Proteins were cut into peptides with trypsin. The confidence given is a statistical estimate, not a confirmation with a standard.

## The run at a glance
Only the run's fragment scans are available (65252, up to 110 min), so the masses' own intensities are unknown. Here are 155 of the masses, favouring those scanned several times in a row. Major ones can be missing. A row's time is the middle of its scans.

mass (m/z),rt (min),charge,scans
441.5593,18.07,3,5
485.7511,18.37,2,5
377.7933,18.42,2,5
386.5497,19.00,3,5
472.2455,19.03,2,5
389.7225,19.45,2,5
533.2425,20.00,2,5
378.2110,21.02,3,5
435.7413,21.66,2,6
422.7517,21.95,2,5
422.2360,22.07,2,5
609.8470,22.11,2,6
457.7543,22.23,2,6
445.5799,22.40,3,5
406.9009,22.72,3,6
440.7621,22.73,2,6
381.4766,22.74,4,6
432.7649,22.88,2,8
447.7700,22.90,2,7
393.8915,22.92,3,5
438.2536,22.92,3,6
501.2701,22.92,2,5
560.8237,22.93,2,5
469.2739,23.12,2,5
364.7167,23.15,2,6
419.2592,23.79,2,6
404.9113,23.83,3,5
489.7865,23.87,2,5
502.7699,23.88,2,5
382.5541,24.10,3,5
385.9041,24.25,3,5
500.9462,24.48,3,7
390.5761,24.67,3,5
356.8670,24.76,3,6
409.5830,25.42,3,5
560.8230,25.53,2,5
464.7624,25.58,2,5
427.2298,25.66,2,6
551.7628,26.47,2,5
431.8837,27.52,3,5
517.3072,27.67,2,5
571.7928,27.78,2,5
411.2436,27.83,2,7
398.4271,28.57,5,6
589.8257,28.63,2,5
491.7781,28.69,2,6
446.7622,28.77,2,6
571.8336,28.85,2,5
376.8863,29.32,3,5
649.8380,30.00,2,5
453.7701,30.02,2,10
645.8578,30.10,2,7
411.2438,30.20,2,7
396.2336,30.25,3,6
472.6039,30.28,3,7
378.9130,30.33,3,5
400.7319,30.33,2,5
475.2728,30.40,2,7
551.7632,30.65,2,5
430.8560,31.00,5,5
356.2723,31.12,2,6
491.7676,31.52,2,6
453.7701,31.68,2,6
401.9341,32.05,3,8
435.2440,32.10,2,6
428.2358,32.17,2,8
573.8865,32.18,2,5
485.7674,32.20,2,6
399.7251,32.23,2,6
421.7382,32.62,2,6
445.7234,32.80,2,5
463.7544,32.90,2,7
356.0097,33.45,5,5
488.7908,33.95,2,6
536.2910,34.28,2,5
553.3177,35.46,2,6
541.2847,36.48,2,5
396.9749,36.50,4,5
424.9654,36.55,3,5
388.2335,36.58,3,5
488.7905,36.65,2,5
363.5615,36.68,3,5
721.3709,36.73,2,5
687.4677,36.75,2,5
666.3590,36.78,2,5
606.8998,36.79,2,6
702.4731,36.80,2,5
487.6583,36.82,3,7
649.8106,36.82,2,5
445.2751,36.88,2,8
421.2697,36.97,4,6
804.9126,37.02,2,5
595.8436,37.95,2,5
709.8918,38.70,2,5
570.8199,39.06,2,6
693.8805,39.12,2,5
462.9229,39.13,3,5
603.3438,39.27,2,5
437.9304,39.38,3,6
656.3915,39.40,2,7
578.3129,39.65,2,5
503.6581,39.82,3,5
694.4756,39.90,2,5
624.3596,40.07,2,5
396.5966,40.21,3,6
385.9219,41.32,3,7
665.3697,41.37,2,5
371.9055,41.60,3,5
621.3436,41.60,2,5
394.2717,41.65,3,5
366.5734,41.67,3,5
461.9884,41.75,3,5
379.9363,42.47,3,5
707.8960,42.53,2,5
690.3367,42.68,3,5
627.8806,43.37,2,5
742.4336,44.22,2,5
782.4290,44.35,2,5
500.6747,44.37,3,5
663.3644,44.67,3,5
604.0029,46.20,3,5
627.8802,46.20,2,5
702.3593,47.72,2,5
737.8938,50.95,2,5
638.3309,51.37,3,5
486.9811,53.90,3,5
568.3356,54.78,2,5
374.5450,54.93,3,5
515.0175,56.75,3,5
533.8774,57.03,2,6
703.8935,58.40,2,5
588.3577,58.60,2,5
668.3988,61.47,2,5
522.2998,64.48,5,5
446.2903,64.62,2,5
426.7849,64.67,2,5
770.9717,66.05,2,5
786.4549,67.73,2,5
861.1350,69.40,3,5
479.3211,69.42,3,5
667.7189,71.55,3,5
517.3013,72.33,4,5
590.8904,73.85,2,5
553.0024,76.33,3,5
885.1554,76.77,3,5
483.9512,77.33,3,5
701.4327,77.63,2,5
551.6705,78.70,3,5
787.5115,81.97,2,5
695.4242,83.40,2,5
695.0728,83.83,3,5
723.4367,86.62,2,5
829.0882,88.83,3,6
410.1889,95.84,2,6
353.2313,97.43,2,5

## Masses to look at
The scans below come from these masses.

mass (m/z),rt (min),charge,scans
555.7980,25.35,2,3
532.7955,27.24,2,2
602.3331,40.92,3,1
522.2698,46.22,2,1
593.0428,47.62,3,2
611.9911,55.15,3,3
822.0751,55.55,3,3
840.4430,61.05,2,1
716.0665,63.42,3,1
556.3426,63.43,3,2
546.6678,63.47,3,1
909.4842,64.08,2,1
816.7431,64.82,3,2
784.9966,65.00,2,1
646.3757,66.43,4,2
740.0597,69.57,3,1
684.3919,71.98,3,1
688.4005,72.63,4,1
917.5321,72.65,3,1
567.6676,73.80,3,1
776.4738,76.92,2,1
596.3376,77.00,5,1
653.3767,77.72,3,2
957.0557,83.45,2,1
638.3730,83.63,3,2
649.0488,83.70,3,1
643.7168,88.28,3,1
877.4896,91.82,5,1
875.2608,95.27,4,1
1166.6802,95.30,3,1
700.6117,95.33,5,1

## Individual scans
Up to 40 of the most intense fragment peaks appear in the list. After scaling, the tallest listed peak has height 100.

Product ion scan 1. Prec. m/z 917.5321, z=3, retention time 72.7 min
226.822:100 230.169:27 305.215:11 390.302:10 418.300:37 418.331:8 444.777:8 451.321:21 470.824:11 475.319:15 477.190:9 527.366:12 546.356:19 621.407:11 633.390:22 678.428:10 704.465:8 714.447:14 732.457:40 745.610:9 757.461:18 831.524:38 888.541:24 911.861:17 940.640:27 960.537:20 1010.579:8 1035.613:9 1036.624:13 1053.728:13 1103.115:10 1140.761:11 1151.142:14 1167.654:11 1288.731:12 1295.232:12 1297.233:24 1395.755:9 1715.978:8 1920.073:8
Rank 1: [TMTpro]-LGASVVGFSDSANTSLGK[TMTpro]K[TMTpro]
P(correct): 0.99
Assignments:
tag ion: 305.215
a1: 390.302
b1: 418.300
y1: 451.321
y3++: 470.824
b2: 475.319
y4++: 527.366
b3: 546.356
y6++: 621.407
b4: 633.390
y7++: 678.428
a5: 704.465
b5-H2O: 714.447
b5: 732.457
y9++: 757.461
b6: 831.524
b7: 888.541
precursor-NH3+++: 911.861
y3: 940.640
y13++: 960.537
b8: 1035.613
y4: 1053.728
y16++: 1103.115
y5: 1140.761
b12: 1395.755
y11: 1715.978
y13: 1920.073

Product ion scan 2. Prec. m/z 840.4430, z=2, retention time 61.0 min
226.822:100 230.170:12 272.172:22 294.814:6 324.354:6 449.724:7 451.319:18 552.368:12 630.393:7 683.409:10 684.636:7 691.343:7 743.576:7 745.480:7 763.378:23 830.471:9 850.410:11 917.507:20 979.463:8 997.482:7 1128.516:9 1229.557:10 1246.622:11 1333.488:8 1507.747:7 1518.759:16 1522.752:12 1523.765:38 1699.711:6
Rank 1: [TMTpro]-EEAESFMTK[TMTpro]
P(correct): 0.99
Assignments:
y1: 451.319
y2: 552.368
y3: 683.409
b4: 763.378
y4: 830.471
b5: 850.410
y5: 917.507
b6-H2O: 979.463
b6: 997.482
b7: 1128.516
b8: 1229.557
y8: 1246.622

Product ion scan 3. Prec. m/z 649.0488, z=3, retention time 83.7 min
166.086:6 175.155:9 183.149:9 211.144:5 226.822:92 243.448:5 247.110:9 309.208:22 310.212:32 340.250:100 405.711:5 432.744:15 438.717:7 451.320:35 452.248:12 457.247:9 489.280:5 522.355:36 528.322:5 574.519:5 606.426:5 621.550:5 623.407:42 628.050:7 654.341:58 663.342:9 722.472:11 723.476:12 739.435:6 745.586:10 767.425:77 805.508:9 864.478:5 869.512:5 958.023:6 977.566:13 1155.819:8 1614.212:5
Rank 1: [TMTpro]-FSDIPIVM[Oxidation]VTAK[TMTpro]
P(correct): 0.99
Assignments:
internal PIV: 310.212
y1: 451.320
internal PIVM[Oxidation]: 457.247
y2: 522.355
y3: 623.407
b3: 654.341
y4: 722.472
a4: 739.435
b4: 767.425
y5-CH4SO: 805.508
b5: 864.478
y5: 869.512
b6: 977.566

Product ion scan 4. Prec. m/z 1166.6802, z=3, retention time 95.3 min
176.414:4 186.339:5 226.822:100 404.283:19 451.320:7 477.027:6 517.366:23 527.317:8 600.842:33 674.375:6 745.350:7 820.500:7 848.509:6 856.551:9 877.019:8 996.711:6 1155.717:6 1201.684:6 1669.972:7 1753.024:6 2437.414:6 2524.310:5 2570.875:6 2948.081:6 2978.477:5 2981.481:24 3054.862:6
Rank 1: [TMTpro]-VLPELTNEFLATLGGPSDLETLK[TMTpro]K[TMTpro]
P(correct): 0.90
Assignments:
b1: 404.283
y1: 451.320
b2: 517.366
y10++: 848.509
b5: 856.551
y11++: 877.019
y3: 996.711
y11: 1753.024

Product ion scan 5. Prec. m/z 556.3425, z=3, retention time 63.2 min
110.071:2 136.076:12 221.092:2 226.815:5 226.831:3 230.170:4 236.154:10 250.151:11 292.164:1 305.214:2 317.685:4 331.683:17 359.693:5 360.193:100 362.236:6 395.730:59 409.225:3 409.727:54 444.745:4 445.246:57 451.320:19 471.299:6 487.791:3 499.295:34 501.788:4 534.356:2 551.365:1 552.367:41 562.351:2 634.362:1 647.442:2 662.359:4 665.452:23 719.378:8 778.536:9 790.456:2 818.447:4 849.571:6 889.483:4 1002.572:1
Rank 1: [TMTpro]-GHYGVALLTK[TMTpro]
P(correct): 0.99
Assignments:
immonium H: 110.071
immonium Y: 136.076
internal YG: 221.092
b2++: 250.151
tag ion: 305.214
b3++: 331.683
b4++: 360.193
b1: 362.236
b5++: 409.727
b6++: 445.246
y1: 451.320
a2: 471.299
b2: 499.295
b7++: 501.788
y2-H2O: 534.356
y2: 552.367
a3: 634.362
y3-H2O: 647.442
b3: 662.359
y3: 665.452
b4: 719.378
y4: 778.536
a5: 790.456
b5: 818.447
y5: 849.571
b6: 889.483
b7: 1002.572

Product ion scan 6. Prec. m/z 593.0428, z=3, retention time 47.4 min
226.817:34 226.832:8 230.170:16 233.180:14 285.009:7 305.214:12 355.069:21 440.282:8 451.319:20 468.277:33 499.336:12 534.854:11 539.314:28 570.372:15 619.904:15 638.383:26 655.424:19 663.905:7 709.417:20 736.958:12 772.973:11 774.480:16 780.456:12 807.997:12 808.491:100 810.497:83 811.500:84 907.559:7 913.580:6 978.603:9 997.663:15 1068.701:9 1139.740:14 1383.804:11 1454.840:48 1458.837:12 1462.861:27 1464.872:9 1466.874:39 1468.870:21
Rank 1: [TMTpro]-YAVAAGGK[TMTpro]K[TMTpro]
P(correct): 0.99
Assignments:
tag ion: 305.214
a1: 440.282
y1: 451.319
b1: 468.277
y4++: 499.336
y5++: 534.854
b2: 539.314
y6++: 570.372
y7++: 619.904
b3: 638.383
y8++: 655.424
b8++: 663.905
b4: 709.417
b5: 780.456
y4: 997.663
y5: 1068.701
y6: 1139.740

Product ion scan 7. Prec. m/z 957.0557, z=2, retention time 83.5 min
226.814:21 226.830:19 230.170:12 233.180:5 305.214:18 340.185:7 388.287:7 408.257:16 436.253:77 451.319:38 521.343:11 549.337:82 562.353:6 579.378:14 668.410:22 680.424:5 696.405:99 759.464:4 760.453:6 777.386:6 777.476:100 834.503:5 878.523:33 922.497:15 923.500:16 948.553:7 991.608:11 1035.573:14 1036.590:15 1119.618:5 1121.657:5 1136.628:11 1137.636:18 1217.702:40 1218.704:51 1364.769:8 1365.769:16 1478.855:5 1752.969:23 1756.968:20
Rank 1: [TMTpro]-MLFPEITPTQK[TMTpro]
P(correct): 0.99
Assignments:
tag ion: 305.214
internal PEI: 340.185
a1: 408.257
b1: 436.253
y1: 451.319
a2: 521.343
b2: 549.337
y2-NH3: 562.353
y2: 579.378
a3: 668.410
y3: 680.424
b3: 696.405
y4-H2O: 759.464
y4-NH3: 760.453
y4: 777.476
y5: 878.523
b5: 922.497
b5 13C: 923.500
y6: 991.608
b7: 1136.628
y8: 1217.702
y8 13C: 1218.704
y9: 1364.769

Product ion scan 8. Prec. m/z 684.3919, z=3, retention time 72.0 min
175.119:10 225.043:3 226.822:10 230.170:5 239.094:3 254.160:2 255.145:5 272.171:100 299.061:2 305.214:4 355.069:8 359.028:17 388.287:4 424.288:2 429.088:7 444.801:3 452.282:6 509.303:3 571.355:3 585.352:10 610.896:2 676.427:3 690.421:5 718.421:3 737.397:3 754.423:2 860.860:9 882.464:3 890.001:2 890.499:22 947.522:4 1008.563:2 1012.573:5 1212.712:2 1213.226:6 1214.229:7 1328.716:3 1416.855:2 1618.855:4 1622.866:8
Rank 1: [TMTpro]-FGPMK[TMTpro]PIGLDDPR
P(correct): 0.99
Assignments:
y1: 175.119
y2-H2O: 254.160
y2-NH3: 255.145
y2: 272.171
tag ion: 305.214
a1: 424.288
b1: 452.282
b2: 509.303
b5++: 585.352
b7++: 690.421
internal GPMK[TMTpro]: 718.421
b4: 737.397
y8: 882.464
b11++: 890.499

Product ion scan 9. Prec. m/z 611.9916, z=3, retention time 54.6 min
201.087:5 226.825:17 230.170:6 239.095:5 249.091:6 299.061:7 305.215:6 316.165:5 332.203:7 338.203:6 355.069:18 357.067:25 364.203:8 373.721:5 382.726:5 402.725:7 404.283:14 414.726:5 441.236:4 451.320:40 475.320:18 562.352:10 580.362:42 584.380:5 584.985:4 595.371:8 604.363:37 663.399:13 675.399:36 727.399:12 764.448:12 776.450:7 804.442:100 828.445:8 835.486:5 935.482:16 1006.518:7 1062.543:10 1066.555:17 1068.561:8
Rank 1: [TMTpro]-VAEAEMATM[Oxidation]EK[TMTpro]
P(correct): 0.99
Assignments:
internal AE: 201.087
internal TM[Oxidation]: 249.091
tag ion: 305.215
y3-CH4SO++: 332.203
y3++: 364.203
y4-CH4SO++: 382.726
b1: 404.283
y4++: 414.726
y5-H2O++: 441.236
y1: 451.320
b2: 475.320
y2-H2O: 562.352
y2: 580.362
b3: 604.363
y3-CH4SO: 663.399
b4: 675.399
y3: 727.399
y4-CH4SO: 764.448
a5: 776.450
b5: 804.442
y4: 828.445
y5-CH4SO: 835.486
b6: 935.482
b7: 1006.518

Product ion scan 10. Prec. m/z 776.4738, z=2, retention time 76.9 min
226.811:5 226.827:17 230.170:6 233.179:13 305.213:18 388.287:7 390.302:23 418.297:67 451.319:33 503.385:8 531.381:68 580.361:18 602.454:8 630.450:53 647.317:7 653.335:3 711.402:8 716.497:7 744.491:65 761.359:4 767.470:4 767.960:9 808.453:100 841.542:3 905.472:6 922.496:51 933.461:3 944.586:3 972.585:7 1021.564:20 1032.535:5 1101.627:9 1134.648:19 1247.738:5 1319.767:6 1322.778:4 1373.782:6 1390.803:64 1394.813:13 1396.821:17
Rank 1: [TMTpro]-LLVNPMEK[TMTpro]
P(correct): 0.99
Assignments:
tag ion: 305.213
a1: 390.302
b1: 418.297
y1: 451.319
a2: 503.385
b2: 531.381
y2: 580.361
a3: 602.454
b3: 630.450
y3: 711.402
a4: 716.497
b4: 744.491
precursor-H2O++: 767.470
precursor-NH3++: 767.960
y4: 808.453
b5: 841.542
y5-NH3: 905.472
y5: 922.496
a6: 944.586
b6: 972.585
y6: 1021.564
b7: 1101.627
y7: 1134.648

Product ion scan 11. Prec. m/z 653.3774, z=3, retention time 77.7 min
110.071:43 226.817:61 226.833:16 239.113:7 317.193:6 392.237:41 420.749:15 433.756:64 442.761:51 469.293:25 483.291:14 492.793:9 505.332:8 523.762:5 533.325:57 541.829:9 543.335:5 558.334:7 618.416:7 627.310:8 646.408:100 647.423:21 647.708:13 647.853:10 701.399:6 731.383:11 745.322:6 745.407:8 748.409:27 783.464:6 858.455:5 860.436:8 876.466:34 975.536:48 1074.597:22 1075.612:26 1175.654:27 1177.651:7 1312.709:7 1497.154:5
Rank 1: [TMTpro]-EVLHTVVQW[Trp->Kynurenin]QLAAR
P(correct): 0.90
Assignments:
immonium H: 110.071
internal HT: 239.113
y3: 317.193
b4++: 392.237
b5-H2O++: 433.756
b5++: 442.761
b6-H2O++: 483.291
a2: 505.332
b2: 533.325
b7++: 541.829
y5: 558.334
a3: 618.416
b3: 646.408
y11-H2O++: 647.853
y6-NH3: 731.383
y6: 748.409
b4: 783.464
y7: 876.466
y8: 975.536
y9: 1074.597
y10: 1175.654
y11: 1312.709

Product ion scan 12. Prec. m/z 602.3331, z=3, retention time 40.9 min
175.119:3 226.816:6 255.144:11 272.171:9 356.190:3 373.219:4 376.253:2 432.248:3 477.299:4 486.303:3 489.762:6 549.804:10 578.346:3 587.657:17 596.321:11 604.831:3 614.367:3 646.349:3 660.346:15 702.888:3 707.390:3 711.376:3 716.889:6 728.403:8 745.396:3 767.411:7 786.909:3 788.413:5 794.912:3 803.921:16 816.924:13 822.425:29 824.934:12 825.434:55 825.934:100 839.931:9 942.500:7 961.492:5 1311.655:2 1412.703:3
Rank 1: [TMTpro]-ATTERDVNQLTPR
P(correct): 0.99
Assignments:
y1: 175.119
y2-NH3: 255.144
y2: 272.171
y3-NH3: 356.190
y3: 373.219
b1: 376.253
b5++: 432.248
b2: 477.299
y4: 486.303
b6++: 489.762
y9++: 549.804
b3: 578.346
b8++: 596.321
y5: 614.367
b9++: 660.346
b4: 707.390
y6-NH3: 711.376
b10++: 716.889
y6: 728.403
b11++: 767.411
y8: 942.500
b6-NH3: 961.492
y11-NH3: 1311.655
y12-NH3: 1412.703

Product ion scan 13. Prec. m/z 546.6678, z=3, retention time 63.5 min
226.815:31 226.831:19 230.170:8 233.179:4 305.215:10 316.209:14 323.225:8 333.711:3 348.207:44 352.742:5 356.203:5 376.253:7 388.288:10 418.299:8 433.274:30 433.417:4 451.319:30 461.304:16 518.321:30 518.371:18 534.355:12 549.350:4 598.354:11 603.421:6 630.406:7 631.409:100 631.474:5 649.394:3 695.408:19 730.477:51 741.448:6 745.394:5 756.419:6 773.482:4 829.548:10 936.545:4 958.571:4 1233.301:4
Rank 1: [TMTpro]-GVGLVVNPM[Oxidation]K[TMTpro]
P(correct): 0.99
Assignments:
tag ion: 305.215
y3-CH4SO++: 316.209
y3++: 348.207
y1: 451.319
b2: 461.304
b3: 518.321
y2-CH4SO: 534.355
y2: 598.354
b4: 631.409
y3: 695.408
b5: 730.477
b6: 829.548

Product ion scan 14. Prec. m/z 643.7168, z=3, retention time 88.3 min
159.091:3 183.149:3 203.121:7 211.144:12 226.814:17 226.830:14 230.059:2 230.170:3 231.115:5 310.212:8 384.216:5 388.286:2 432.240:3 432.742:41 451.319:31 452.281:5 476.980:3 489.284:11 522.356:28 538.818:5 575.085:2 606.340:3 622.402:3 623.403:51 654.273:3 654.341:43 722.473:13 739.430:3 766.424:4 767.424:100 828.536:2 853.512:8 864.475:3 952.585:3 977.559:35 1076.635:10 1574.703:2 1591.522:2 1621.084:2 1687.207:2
Relative to scan 3, the neutral mass is about 16.00 Da lighter. The peaks in common include that scan's b3, b4, b5, b6, y1, y2, y3 and y4. Shifted by that mass: scan 3's y5 to 853.512.
Rank 1: [TMTpro]-FSDIPIVMVTAK[TMTpro]
P(correct): 0.99
Assignments:
internal IP-CO: 183.149
internal VM-CO: 203.121
internal IP: 211.144
internal VM: 231.115
internal PIV: 310.212
y1: 451.319
b1: 452.281
y2: 522.356
y3: 623.403
b3: 654.341
y4: 722.473
y11++: 739.430
b4: 767.424
y5: 853.512
b5: 864.475
y6: 952.585
b6: 977.559
b7: 1076.635

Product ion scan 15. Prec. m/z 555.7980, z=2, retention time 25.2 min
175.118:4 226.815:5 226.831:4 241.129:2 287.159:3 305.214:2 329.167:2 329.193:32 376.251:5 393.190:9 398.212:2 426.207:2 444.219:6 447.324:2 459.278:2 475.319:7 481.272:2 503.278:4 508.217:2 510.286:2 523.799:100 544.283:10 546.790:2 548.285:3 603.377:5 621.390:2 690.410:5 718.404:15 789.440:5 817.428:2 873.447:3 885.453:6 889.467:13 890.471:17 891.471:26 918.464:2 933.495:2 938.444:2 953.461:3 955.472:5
Rank 1: [TMTpro]-AVQN[Deamidated]AM[Oxidation]R
P(correct): 0.99
Assignments:
y1: 175.118
tag ion: 305.214
y3-CH4SO: 329.193
b1: 376.251
y3: 393.190
y4-CH4SO: 444.219
a2: 447.324
b2: 475.319
y4: 508.217
precursor-CH4SO++: 523.799
precursor-H2O++: 546.790
b3: 603.377
a4: 690.410
b4: 718.404
b5: 789.440
b6-H2O: 918.464

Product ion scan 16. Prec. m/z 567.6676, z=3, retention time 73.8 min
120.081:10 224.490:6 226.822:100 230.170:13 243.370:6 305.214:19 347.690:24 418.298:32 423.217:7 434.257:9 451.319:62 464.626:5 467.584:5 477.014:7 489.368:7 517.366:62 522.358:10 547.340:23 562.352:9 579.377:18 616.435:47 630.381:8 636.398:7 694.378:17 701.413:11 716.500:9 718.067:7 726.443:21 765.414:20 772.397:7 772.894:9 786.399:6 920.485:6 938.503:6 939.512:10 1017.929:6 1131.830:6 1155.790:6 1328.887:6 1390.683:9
Rank 1: [TMTpro]-EIM[Oxidation]APLFQK[TMTpro]
P(correct): 0.99
Assignments:
immonium F: 120.081
tag ion: 305.214
b1: 434.257
y1: 451.319
b2: 547.340
y2-NH3: 562.352
y2: 579.377
b3-CH4SO: 630.381
b3: 694.378
b4-CH4SO: 701.413
y3: 726.443
b4: 765.414

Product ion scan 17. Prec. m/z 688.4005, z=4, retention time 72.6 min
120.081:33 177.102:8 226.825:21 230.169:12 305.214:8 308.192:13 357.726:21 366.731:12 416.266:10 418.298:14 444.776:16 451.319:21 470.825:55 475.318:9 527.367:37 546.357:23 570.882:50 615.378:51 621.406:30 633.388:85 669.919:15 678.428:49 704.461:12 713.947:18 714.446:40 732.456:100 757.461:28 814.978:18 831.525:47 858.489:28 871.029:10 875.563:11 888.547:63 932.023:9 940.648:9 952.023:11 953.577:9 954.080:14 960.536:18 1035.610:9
Same neutral mass as scan 1, at another charge and at about the same time. Shared peaks include scan 1's y1, y3, y3++, y4++, y6++, y7++, y9++ and y13++.
Rank 1: [TMTpro]-LGASVVGFSDSANTSLGK[TMTpro]K[TMTpro]
P(correct): 0.99
Assignments:
immonium F: 120.081
tag ion: 305.214
b1: 418.298
y1: 451.319
y3++: 470.825
b2: 475.318
y4++: 527.367
b3: 546.357
y5++: 570.882
b4-H2O: 615.378
y6++: 621.406
b4: 633.388
y7-NH3++: 669.919
y7++: 678.428
a5: 704.461
y8++: 713.947
b5-H2O: 714.446
b5: 732.456
y9++: 757.461
y10++: 814.978
b6: 831.525
y11++: 858.489
b7: 888.547
y12++: 932.023
y3: 940.648
y13-NH3++: 952.023
y13++: 960.536
b8: 1035.610

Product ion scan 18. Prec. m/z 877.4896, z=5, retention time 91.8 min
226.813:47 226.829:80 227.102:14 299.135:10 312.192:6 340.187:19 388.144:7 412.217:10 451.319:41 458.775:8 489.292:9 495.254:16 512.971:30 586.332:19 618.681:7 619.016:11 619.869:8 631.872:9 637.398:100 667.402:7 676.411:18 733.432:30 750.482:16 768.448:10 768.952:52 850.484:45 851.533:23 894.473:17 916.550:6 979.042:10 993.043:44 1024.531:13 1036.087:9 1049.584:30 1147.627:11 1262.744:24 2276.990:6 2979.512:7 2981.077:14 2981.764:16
Rank 1: [TMTpro]-K[TMTpro]ASQNTLNAYGPMLPELLGGSADLAPSNLTIWK[TMTpro]
P(correct): 0.90
Assignments:
internal PE: 227.102
internal PSN: 299.135
internal LPE: 340.187
internal PSNL: 412.217
y1: 451.319
b6++: 619.869
y8++: 631.872
y2: 637.398
b7++: 676.411
b8++: 733.432
y3: 750.482
b9++: 768.952
b10++: 850.484
y4: 851.533
b13++: 993.043
b14++: 1049.584
y8: 1262.744

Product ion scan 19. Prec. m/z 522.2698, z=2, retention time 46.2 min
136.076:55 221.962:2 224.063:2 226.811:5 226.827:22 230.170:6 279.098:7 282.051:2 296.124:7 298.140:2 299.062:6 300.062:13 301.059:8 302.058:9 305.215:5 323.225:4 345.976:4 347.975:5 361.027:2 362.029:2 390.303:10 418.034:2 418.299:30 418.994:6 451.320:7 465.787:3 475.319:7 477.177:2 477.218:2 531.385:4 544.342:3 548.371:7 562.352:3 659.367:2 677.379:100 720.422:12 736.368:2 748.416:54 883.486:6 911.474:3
Rank 1: [TMTpro]-IGSDAYN
P(correct): 0.99
Assignments:
immonium Y: 136.076
y2-NH3: 279.098
y2: 296.124
tag ion: 305.215
a1: 390.303
b1: 418.299
b2: 475.319
b3-H2O: 544.342
b3: 562.352
b4-H2O: 659.367
b4: 677.379
a5: 720.422
b5: 748.416
a6: 883.486
b6: 911.474

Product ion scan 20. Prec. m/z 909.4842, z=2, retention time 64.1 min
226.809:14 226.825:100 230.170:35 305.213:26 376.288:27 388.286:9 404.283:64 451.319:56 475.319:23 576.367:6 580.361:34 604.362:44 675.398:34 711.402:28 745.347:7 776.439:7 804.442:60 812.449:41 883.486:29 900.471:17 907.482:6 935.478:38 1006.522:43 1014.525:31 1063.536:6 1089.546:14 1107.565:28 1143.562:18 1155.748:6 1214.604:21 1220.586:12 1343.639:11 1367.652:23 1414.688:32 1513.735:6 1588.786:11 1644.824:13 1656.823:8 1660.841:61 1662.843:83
Relative to scan 9, the neutral mass is about 16.00 Da lighter. Shared peaks include scan 9's b2, b3, b4, b5, b6, b7, y1 and y2. Moved by the same mass: scan 9's y3 to 711.402, y4 to 812.449.
Rank 1: [TMTpro]-VAEAEMATMEK[TMTpro]
P(correct): 0.99
Assignments:
tag ion: 305.213
a1: 376.288
b1: 404.283
y1: 451.319
b2: 475.319
a3: 576.367
y2: 580.361
b3: 604.362
b4: 675.398
y3: 711.402
b5: 804.442
y4: 812.449
y5: 883.486
precursor-H2O++: 900.471
a6: 907.482
b6: 935.478
b7: 1006.522
y6: 1014.525
b8-H2O: 1089.546
b8: 1107.565
y7: 1143.562
y8: 1214.604
b9-H2O: 1220.586
y9: 1343.639
b10: 1367.652
y10: 1414.688

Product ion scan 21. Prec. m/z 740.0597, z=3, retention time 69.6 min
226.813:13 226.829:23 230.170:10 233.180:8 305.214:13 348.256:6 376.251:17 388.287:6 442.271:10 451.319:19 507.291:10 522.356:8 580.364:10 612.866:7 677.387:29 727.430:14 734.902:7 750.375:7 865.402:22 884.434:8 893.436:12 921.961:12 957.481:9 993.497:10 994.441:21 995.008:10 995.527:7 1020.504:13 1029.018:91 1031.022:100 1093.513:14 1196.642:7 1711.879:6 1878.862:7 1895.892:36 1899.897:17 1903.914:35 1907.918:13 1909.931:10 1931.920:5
Rank 1: [TMTpro]-AMNEDEVIERFEK[TMTpro]
P(correct): 0.99
Assignments:
tag ion: 305.214
a1: 348.256
b1: 376.251
y4++: 442.271
y1: 451.319
b2: 507.291
y2: 580.364
y7++: 612.866
y8++: 677.387
y3: 727.430
y9++: 734.902
b4: 750.375
b5: 865.402
b12++: 884.434
y12++: 921.961
b6: 994.441
b7: 1093.513
y11: 1711.879

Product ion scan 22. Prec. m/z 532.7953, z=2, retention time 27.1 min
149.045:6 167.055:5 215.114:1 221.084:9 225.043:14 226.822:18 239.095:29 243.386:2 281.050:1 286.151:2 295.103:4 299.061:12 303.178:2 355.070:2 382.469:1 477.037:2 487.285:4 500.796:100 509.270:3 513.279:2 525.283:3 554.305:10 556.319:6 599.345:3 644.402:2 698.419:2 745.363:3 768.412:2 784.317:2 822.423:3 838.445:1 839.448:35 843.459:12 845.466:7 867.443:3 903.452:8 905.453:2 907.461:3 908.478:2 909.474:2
Rank 1: [TMTpro]-GM[Oxidation]PGVAGR
P(correct): 0.90
Assignments:
y2-NH3: 215.114
y3-NH3: 286.151
y3: 303.178
precursor-CH4SO++: 500.796
b2: 509.270
y6: 556.319
b4-CH4SO: 599.345
b5-CH4SO: 698.419

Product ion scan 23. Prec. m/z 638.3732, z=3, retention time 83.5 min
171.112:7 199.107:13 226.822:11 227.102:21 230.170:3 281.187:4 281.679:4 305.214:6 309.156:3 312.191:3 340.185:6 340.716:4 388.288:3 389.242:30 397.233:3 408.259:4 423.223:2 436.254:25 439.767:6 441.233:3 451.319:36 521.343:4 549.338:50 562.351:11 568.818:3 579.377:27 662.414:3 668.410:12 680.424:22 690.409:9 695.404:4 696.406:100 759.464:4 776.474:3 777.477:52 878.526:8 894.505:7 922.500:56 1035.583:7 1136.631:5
Same neutral mass as scan 7, at another charge and at about the same time. The peaks in common include that scan's b3, b5, b7, y1, y2, y3, y4 and y5.
Rank 1: [TMTpro]-MLFPEITPTQK[TMTpro]
P(correct): 0.99
Assignments:
internal TP-CO: 171.112
internal TP: 199.107
internal PE: 227.102
y2-NH3++: 281.679
tag ion: 305.214
internal ITP: 312.191
internal PEI: 340.185
y3++: 340.716
y4++: 389.242
a1: 408.259
b1: 436.254
y5++: 439.767
internal PEIT: 441.233
y1: 451.319
a2: 521.343
b2: 549.338
y2-NH3: 562.351
y2: 579.377
y3-H2O: 662.414
a3: 668.410
y3: 680.424
b3: 696.406
y4-H2O: 759.464
y4: 777.477
y5: 878.526
a5: 894.505
b5: 922.500
b6: 1035.583
b7: 1136.631

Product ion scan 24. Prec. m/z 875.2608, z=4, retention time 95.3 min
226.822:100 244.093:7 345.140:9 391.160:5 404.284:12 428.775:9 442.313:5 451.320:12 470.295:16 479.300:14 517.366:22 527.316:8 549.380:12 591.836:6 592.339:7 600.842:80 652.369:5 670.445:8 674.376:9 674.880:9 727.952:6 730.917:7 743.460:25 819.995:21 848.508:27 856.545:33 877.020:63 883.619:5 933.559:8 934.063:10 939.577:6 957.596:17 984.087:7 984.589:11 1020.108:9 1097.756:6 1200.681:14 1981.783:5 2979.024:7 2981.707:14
The same neutral mass as scan 4, in a different charge state and at about the same time. The peaks in common include scan 4's b1, b2, b5, y1, y10++ and y11++.
Rank 1: [TMTpro]-VLPELTNEFLATLGGPSDLETLK[TMTpro]K[TMTpro]
P(correct): 0.99
Assignments:
internal NE: 244.093
internal TNE: 345.140
internal NEF: 391.160
b1: 404.284
y2++: 442.313
y1: 451.320
b2: 517.366
y4++: 549.380
y6++: 670.445
y7++: 727.952
b4: 743.460
y9++: 819.995
y10++: 848.508
b5: 856.545
y11++: 877.020
y2: 883.619
y12++: 933.559
y12++ 13C: 934.063
b6-H2O: 939.577
b6: 957.596
y13++: 984.087
y13++ 13C: 984.589
y4: 1097.756
b8: 1200.681
y22: 2981.707

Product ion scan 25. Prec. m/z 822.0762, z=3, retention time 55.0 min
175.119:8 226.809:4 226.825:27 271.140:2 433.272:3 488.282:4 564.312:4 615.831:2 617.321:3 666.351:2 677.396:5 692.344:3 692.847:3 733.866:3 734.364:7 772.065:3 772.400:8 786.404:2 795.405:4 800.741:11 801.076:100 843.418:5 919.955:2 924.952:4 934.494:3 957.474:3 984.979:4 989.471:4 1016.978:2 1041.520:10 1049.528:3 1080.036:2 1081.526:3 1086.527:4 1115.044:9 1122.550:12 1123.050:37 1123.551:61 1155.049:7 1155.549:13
Rank 1: [TMTpro]-QMLQEM[Oxidation]GREPTPEELAER
P(correct): 0.90
Assignments:
y1: 175.119
b1: 433.272
y4: 488.282
b2: 564.312
y5: 617.321
b3: 677.396
y12++: 692.344
y12++ 13C: 692.847
precursor-CH4SO+++: 800.741
y7: 843.418
b5: 934.494
y9: 1041.520
b6: 1081.526

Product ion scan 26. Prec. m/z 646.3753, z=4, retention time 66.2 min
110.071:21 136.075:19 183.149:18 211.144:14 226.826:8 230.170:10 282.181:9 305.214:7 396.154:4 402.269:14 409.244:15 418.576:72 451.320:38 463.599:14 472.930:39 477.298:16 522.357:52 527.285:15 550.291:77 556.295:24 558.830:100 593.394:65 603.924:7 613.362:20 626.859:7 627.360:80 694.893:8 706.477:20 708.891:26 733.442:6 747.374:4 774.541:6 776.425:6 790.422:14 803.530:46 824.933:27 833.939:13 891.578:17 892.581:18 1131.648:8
Rank 1: [TMTpro]-DK[TMTpro]TYHYYSLPLAAK[TMTpro]
P(correct): 0.99
Assignments:
immonium H: 110.071
immonium Y: 136.075
internal LP-CO: 183.149
internal LP: 211.144
internal PLA: 282.181
tag ion: 305.214
y5++: 402.269
b5+++: 418.576
y1: 451.320
b6+++: 472.930
b3++: 477.298
y2: 522.357
b7+++: 527.285
b8+++: 556.295
b4++: 558.830
y3: 593.394
b5++: 627.360
y4: 706.477
b6++: 708.891
b7++: 790.422
y5: 803.530
b8-H2O++: 824.933
b8++: 833.939

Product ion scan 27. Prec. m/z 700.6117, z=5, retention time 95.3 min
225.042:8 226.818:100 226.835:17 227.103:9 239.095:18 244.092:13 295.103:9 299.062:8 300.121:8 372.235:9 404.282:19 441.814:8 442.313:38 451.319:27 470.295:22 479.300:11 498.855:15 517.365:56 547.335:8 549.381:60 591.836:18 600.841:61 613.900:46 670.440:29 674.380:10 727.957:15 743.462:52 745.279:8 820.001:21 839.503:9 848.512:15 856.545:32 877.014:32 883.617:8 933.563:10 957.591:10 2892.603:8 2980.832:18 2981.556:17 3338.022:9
Rank 1: [TMTpro]-VLPELTNEFLATLGGPSDLETLK[TMTpro]K[TMTpro] picked at isotope +1
P(correct): 0.99
Assignments:
internal PE: 227.103
internal NE: 244.092
internal PSD: 300.121
b1: 404.282
y2++: 442.313
y1: 451.319
y3++: 498.855
b2: 517.365
y4++: 549.381
y5++: 613.900
y6++: 670.440
y7++: 727.957
b4: 743.462
y9++: 820.001
y10-H2O++: 839.503
y10++: 848.512
b5: 856.545
y11++: 877.014
y2: 883.617
y12++: 933.563
b6: 957.591

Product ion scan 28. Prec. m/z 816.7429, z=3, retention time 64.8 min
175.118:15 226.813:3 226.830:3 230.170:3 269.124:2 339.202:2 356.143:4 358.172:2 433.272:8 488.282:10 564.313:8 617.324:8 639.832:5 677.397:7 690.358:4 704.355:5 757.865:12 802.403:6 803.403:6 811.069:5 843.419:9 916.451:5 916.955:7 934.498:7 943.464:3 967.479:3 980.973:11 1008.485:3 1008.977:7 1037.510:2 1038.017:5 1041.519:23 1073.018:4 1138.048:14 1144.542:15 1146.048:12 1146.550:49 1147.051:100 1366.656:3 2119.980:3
Compared with scan 25, the neutral mass is about 16.00 Da lighter. Recurring here: scan 25's b2, b3, b5, y1, y4, y5, y7 and y9.
Rank 1: [TMTpro]-QMLQEMGREPTPEELAER
P(correct): 0.99
Assignments:
y1: 175.118
internal PEE: 356.143
y3-NH3: 358.172
b1: 433.272
y4: 488.282
b2: 564.313
y5: 617.324
b8++: 639.832
b3: 677.397
b9++: 704.355
y13++: 757.865
b11++: 803.403
precursor-NH3+++: 811.069
y7: 843.419
b13++: 916.451
b13++ 13C: 916.955
b5: 934.498
b14++: 980.973
y17++: 1008.485
b15++: 1037.510
b15++ 13C: 1038.017
y9: 1041.519
y12-NH3: 1366.656

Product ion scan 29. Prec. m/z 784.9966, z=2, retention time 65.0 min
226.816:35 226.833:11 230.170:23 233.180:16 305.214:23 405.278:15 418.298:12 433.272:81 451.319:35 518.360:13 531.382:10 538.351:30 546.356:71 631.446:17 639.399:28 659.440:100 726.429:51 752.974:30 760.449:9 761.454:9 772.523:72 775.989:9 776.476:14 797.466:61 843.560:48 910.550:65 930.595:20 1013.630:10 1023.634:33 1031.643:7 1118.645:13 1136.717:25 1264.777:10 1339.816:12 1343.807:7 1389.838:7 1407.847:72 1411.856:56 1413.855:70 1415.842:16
Rank 1: [TMTpro]-QLILASTSK[TMTpro]
P(correct): 0.99
Assignments:
tag ion: 305.214
a1: 405.278
b1: 433.272
y1: 451.319
a2: 518.360
y2: 538.351
b2: 546.356
a3: 631.446
y3: 639.399
b3: 659.440
y4: 726.429
b4: 772.523
precursor-H2O++: 775.989
precursor-NH3++: 776.476
y5: 797.466
b5: 843.560
y6: 910.550
b6: 930.595
b7-H2O: 1013.630
y7: 1023.634
b7: 1031.643
y8: 1136.717

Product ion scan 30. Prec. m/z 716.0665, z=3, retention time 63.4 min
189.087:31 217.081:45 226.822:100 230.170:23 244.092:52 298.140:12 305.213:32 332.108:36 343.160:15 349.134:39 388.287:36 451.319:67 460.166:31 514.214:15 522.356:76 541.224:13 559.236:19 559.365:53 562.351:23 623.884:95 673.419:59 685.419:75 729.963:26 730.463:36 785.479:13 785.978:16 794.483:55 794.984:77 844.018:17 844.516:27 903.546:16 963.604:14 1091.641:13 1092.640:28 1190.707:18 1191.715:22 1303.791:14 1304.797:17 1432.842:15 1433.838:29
Rank 1: SEDQVELVEK[TMTpro]YAK[TMTpro]
P(correct): 0.99
Assignments:
a2: 189.087
b2: 217.081
internal DQ: 244.092
tag ion: 305.213
b3: 332.108
internal DQV: 343.160
y1: 451.319
b4: 460.166
y2: 522.356
b5-H2O: 541.224
b5: 559.236
y4++: 559.365
internal EK[TMTpro]: 562.351
y5++: 623.884
y6++: 673.419
y3: 685.419
y7++: 729.963
y7++ 13C: 730.463
y8-H2O++: 785.479
y8-H2O++ 13C: 785.978
y8++: 794.483
y8++ 13C: 794.984
y9++: 844.018
y9++ 13C: 844.516

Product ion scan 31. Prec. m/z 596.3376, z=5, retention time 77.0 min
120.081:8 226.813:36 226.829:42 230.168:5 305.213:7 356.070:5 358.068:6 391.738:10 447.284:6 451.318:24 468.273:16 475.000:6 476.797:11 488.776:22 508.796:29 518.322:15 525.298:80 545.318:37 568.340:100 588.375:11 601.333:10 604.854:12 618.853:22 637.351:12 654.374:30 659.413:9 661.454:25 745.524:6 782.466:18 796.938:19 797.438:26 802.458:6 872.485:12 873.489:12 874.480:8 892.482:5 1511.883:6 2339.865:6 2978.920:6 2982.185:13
Rank 1: [TMTpro]-RTNVSNIFAIGDIAGQPM[Oxidation]LAHK[TMTpro]
P(correct): 0.90
Assignments:
immonium F: 120.081
tag ion: 305.213
y1: 451.318
y6-CH4SO++: 476.797
b6++: 488.776
y6++: 508.796
b7++: 545.318
y2: 588.375
y8++: 601.333
b8++: 618.853
b9++: 654.374
y3: 659.413
b12++: 796.938
b12++ 13C: 797.438

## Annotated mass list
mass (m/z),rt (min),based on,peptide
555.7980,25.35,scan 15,[TMTpro]-AVQN[Deamidated]AM[Oxidation]R
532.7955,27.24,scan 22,[TMTpro]-GM[Oxidation]PGVAGR
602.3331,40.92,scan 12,[TMTpro]-ATTERDVNQLTPR
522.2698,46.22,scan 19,[TMTpro]-IGSDAYN
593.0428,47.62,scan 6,[TMTpro]-YAVAAGGK[TMTpro]K[TMTpro]
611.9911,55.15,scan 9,[TMTpro]-VAEAEMATM[Oxidation]EK[TMTpro]
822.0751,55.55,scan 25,[TMTpro]-QMLQEM[Oxidation]GREPTPEELAER
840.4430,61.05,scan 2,[TMTpro]-EEAESFMTK[TMTpro]
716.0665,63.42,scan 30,SEDQVELVEK[TMTpro]YAK[TMTpro]
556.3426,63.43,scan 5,[TMTpro]-GHYGVALLTK[TMTpro]
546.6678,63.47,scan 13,[TMTpro]-GVGLVVNPM[Oxidation]K[TMTpro]
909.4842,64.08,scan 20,[TMTpro]-VAEAEMATMEK[TMTpro]
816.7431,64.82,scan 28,[TMTpro]-QMLQEMGREPTPEELAER
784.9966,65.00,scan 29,[TMTpro]-QLILASTSK[TMTpro]
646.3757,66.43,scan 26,[TMTpro]-DK[TMTpro]TYHYYSLPLAAK[TMTpro]
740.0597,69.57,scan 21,[TMTpro]-AMNEDEVIERFEK[TMTpro]
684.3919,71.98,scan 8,[TMTpro]-FGPMK[TMTpro]PIGLDDPR
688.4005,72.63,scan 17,[TMTpro]-LGASVVGFSDSANTSLGK[TMTpro]K[TMTpro]
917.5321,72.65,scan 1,[TMTpro]-LGASVVGFSDSANTSLGK[TMTpro]K[TMTpro]
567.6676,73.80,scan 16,[TMTpro]-EIM[Oxidation]APLFQK[TMTpro]
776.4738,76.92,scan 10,[TMTpro]-LLVNPMEK[TMTpro]
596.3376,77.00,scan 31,[TMTpro]-RTNVSNIFAIGDIAGQPM[Oxidation]LAHK[TMTpro]
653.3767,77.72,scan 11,[TMTpro]-EVLHTVVQW[Trp->Kynurenin]QLAAR
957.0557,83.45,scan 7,[TMTpro]-MLFPEITPTQK[TMTpro]
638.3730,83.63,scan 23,[TMTpro]-MLFPEITPTQK[TMTpro]
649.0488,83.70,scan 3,[TMTpro]-FSDIPIVM[Oxidation]VTAK[TMTpro]
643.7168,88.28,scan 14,[TMTpro]-FSDIPIVMVTAK[TMTpro]
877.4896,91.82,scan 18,[TMTpro]-K[TMTpro]ASQNTLNAYGPMLPELLGGSADLAPSNLTIWK[TMTpro]
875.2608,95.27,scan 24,[TMTpro]-VLPELTNEFLATLGGPSDLETLK[TMTpro]K[TMTpro]
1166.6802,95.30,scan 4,[TMTpro]-VLPELTNEFLATLGGPSDLETLK[TMTpro]K[TMTpro]
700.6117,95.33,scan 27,[TMTpro]-VLPELTNEFLATLGGPSDLETLK[TMTpro]K[TMTpro] picked at isotope +1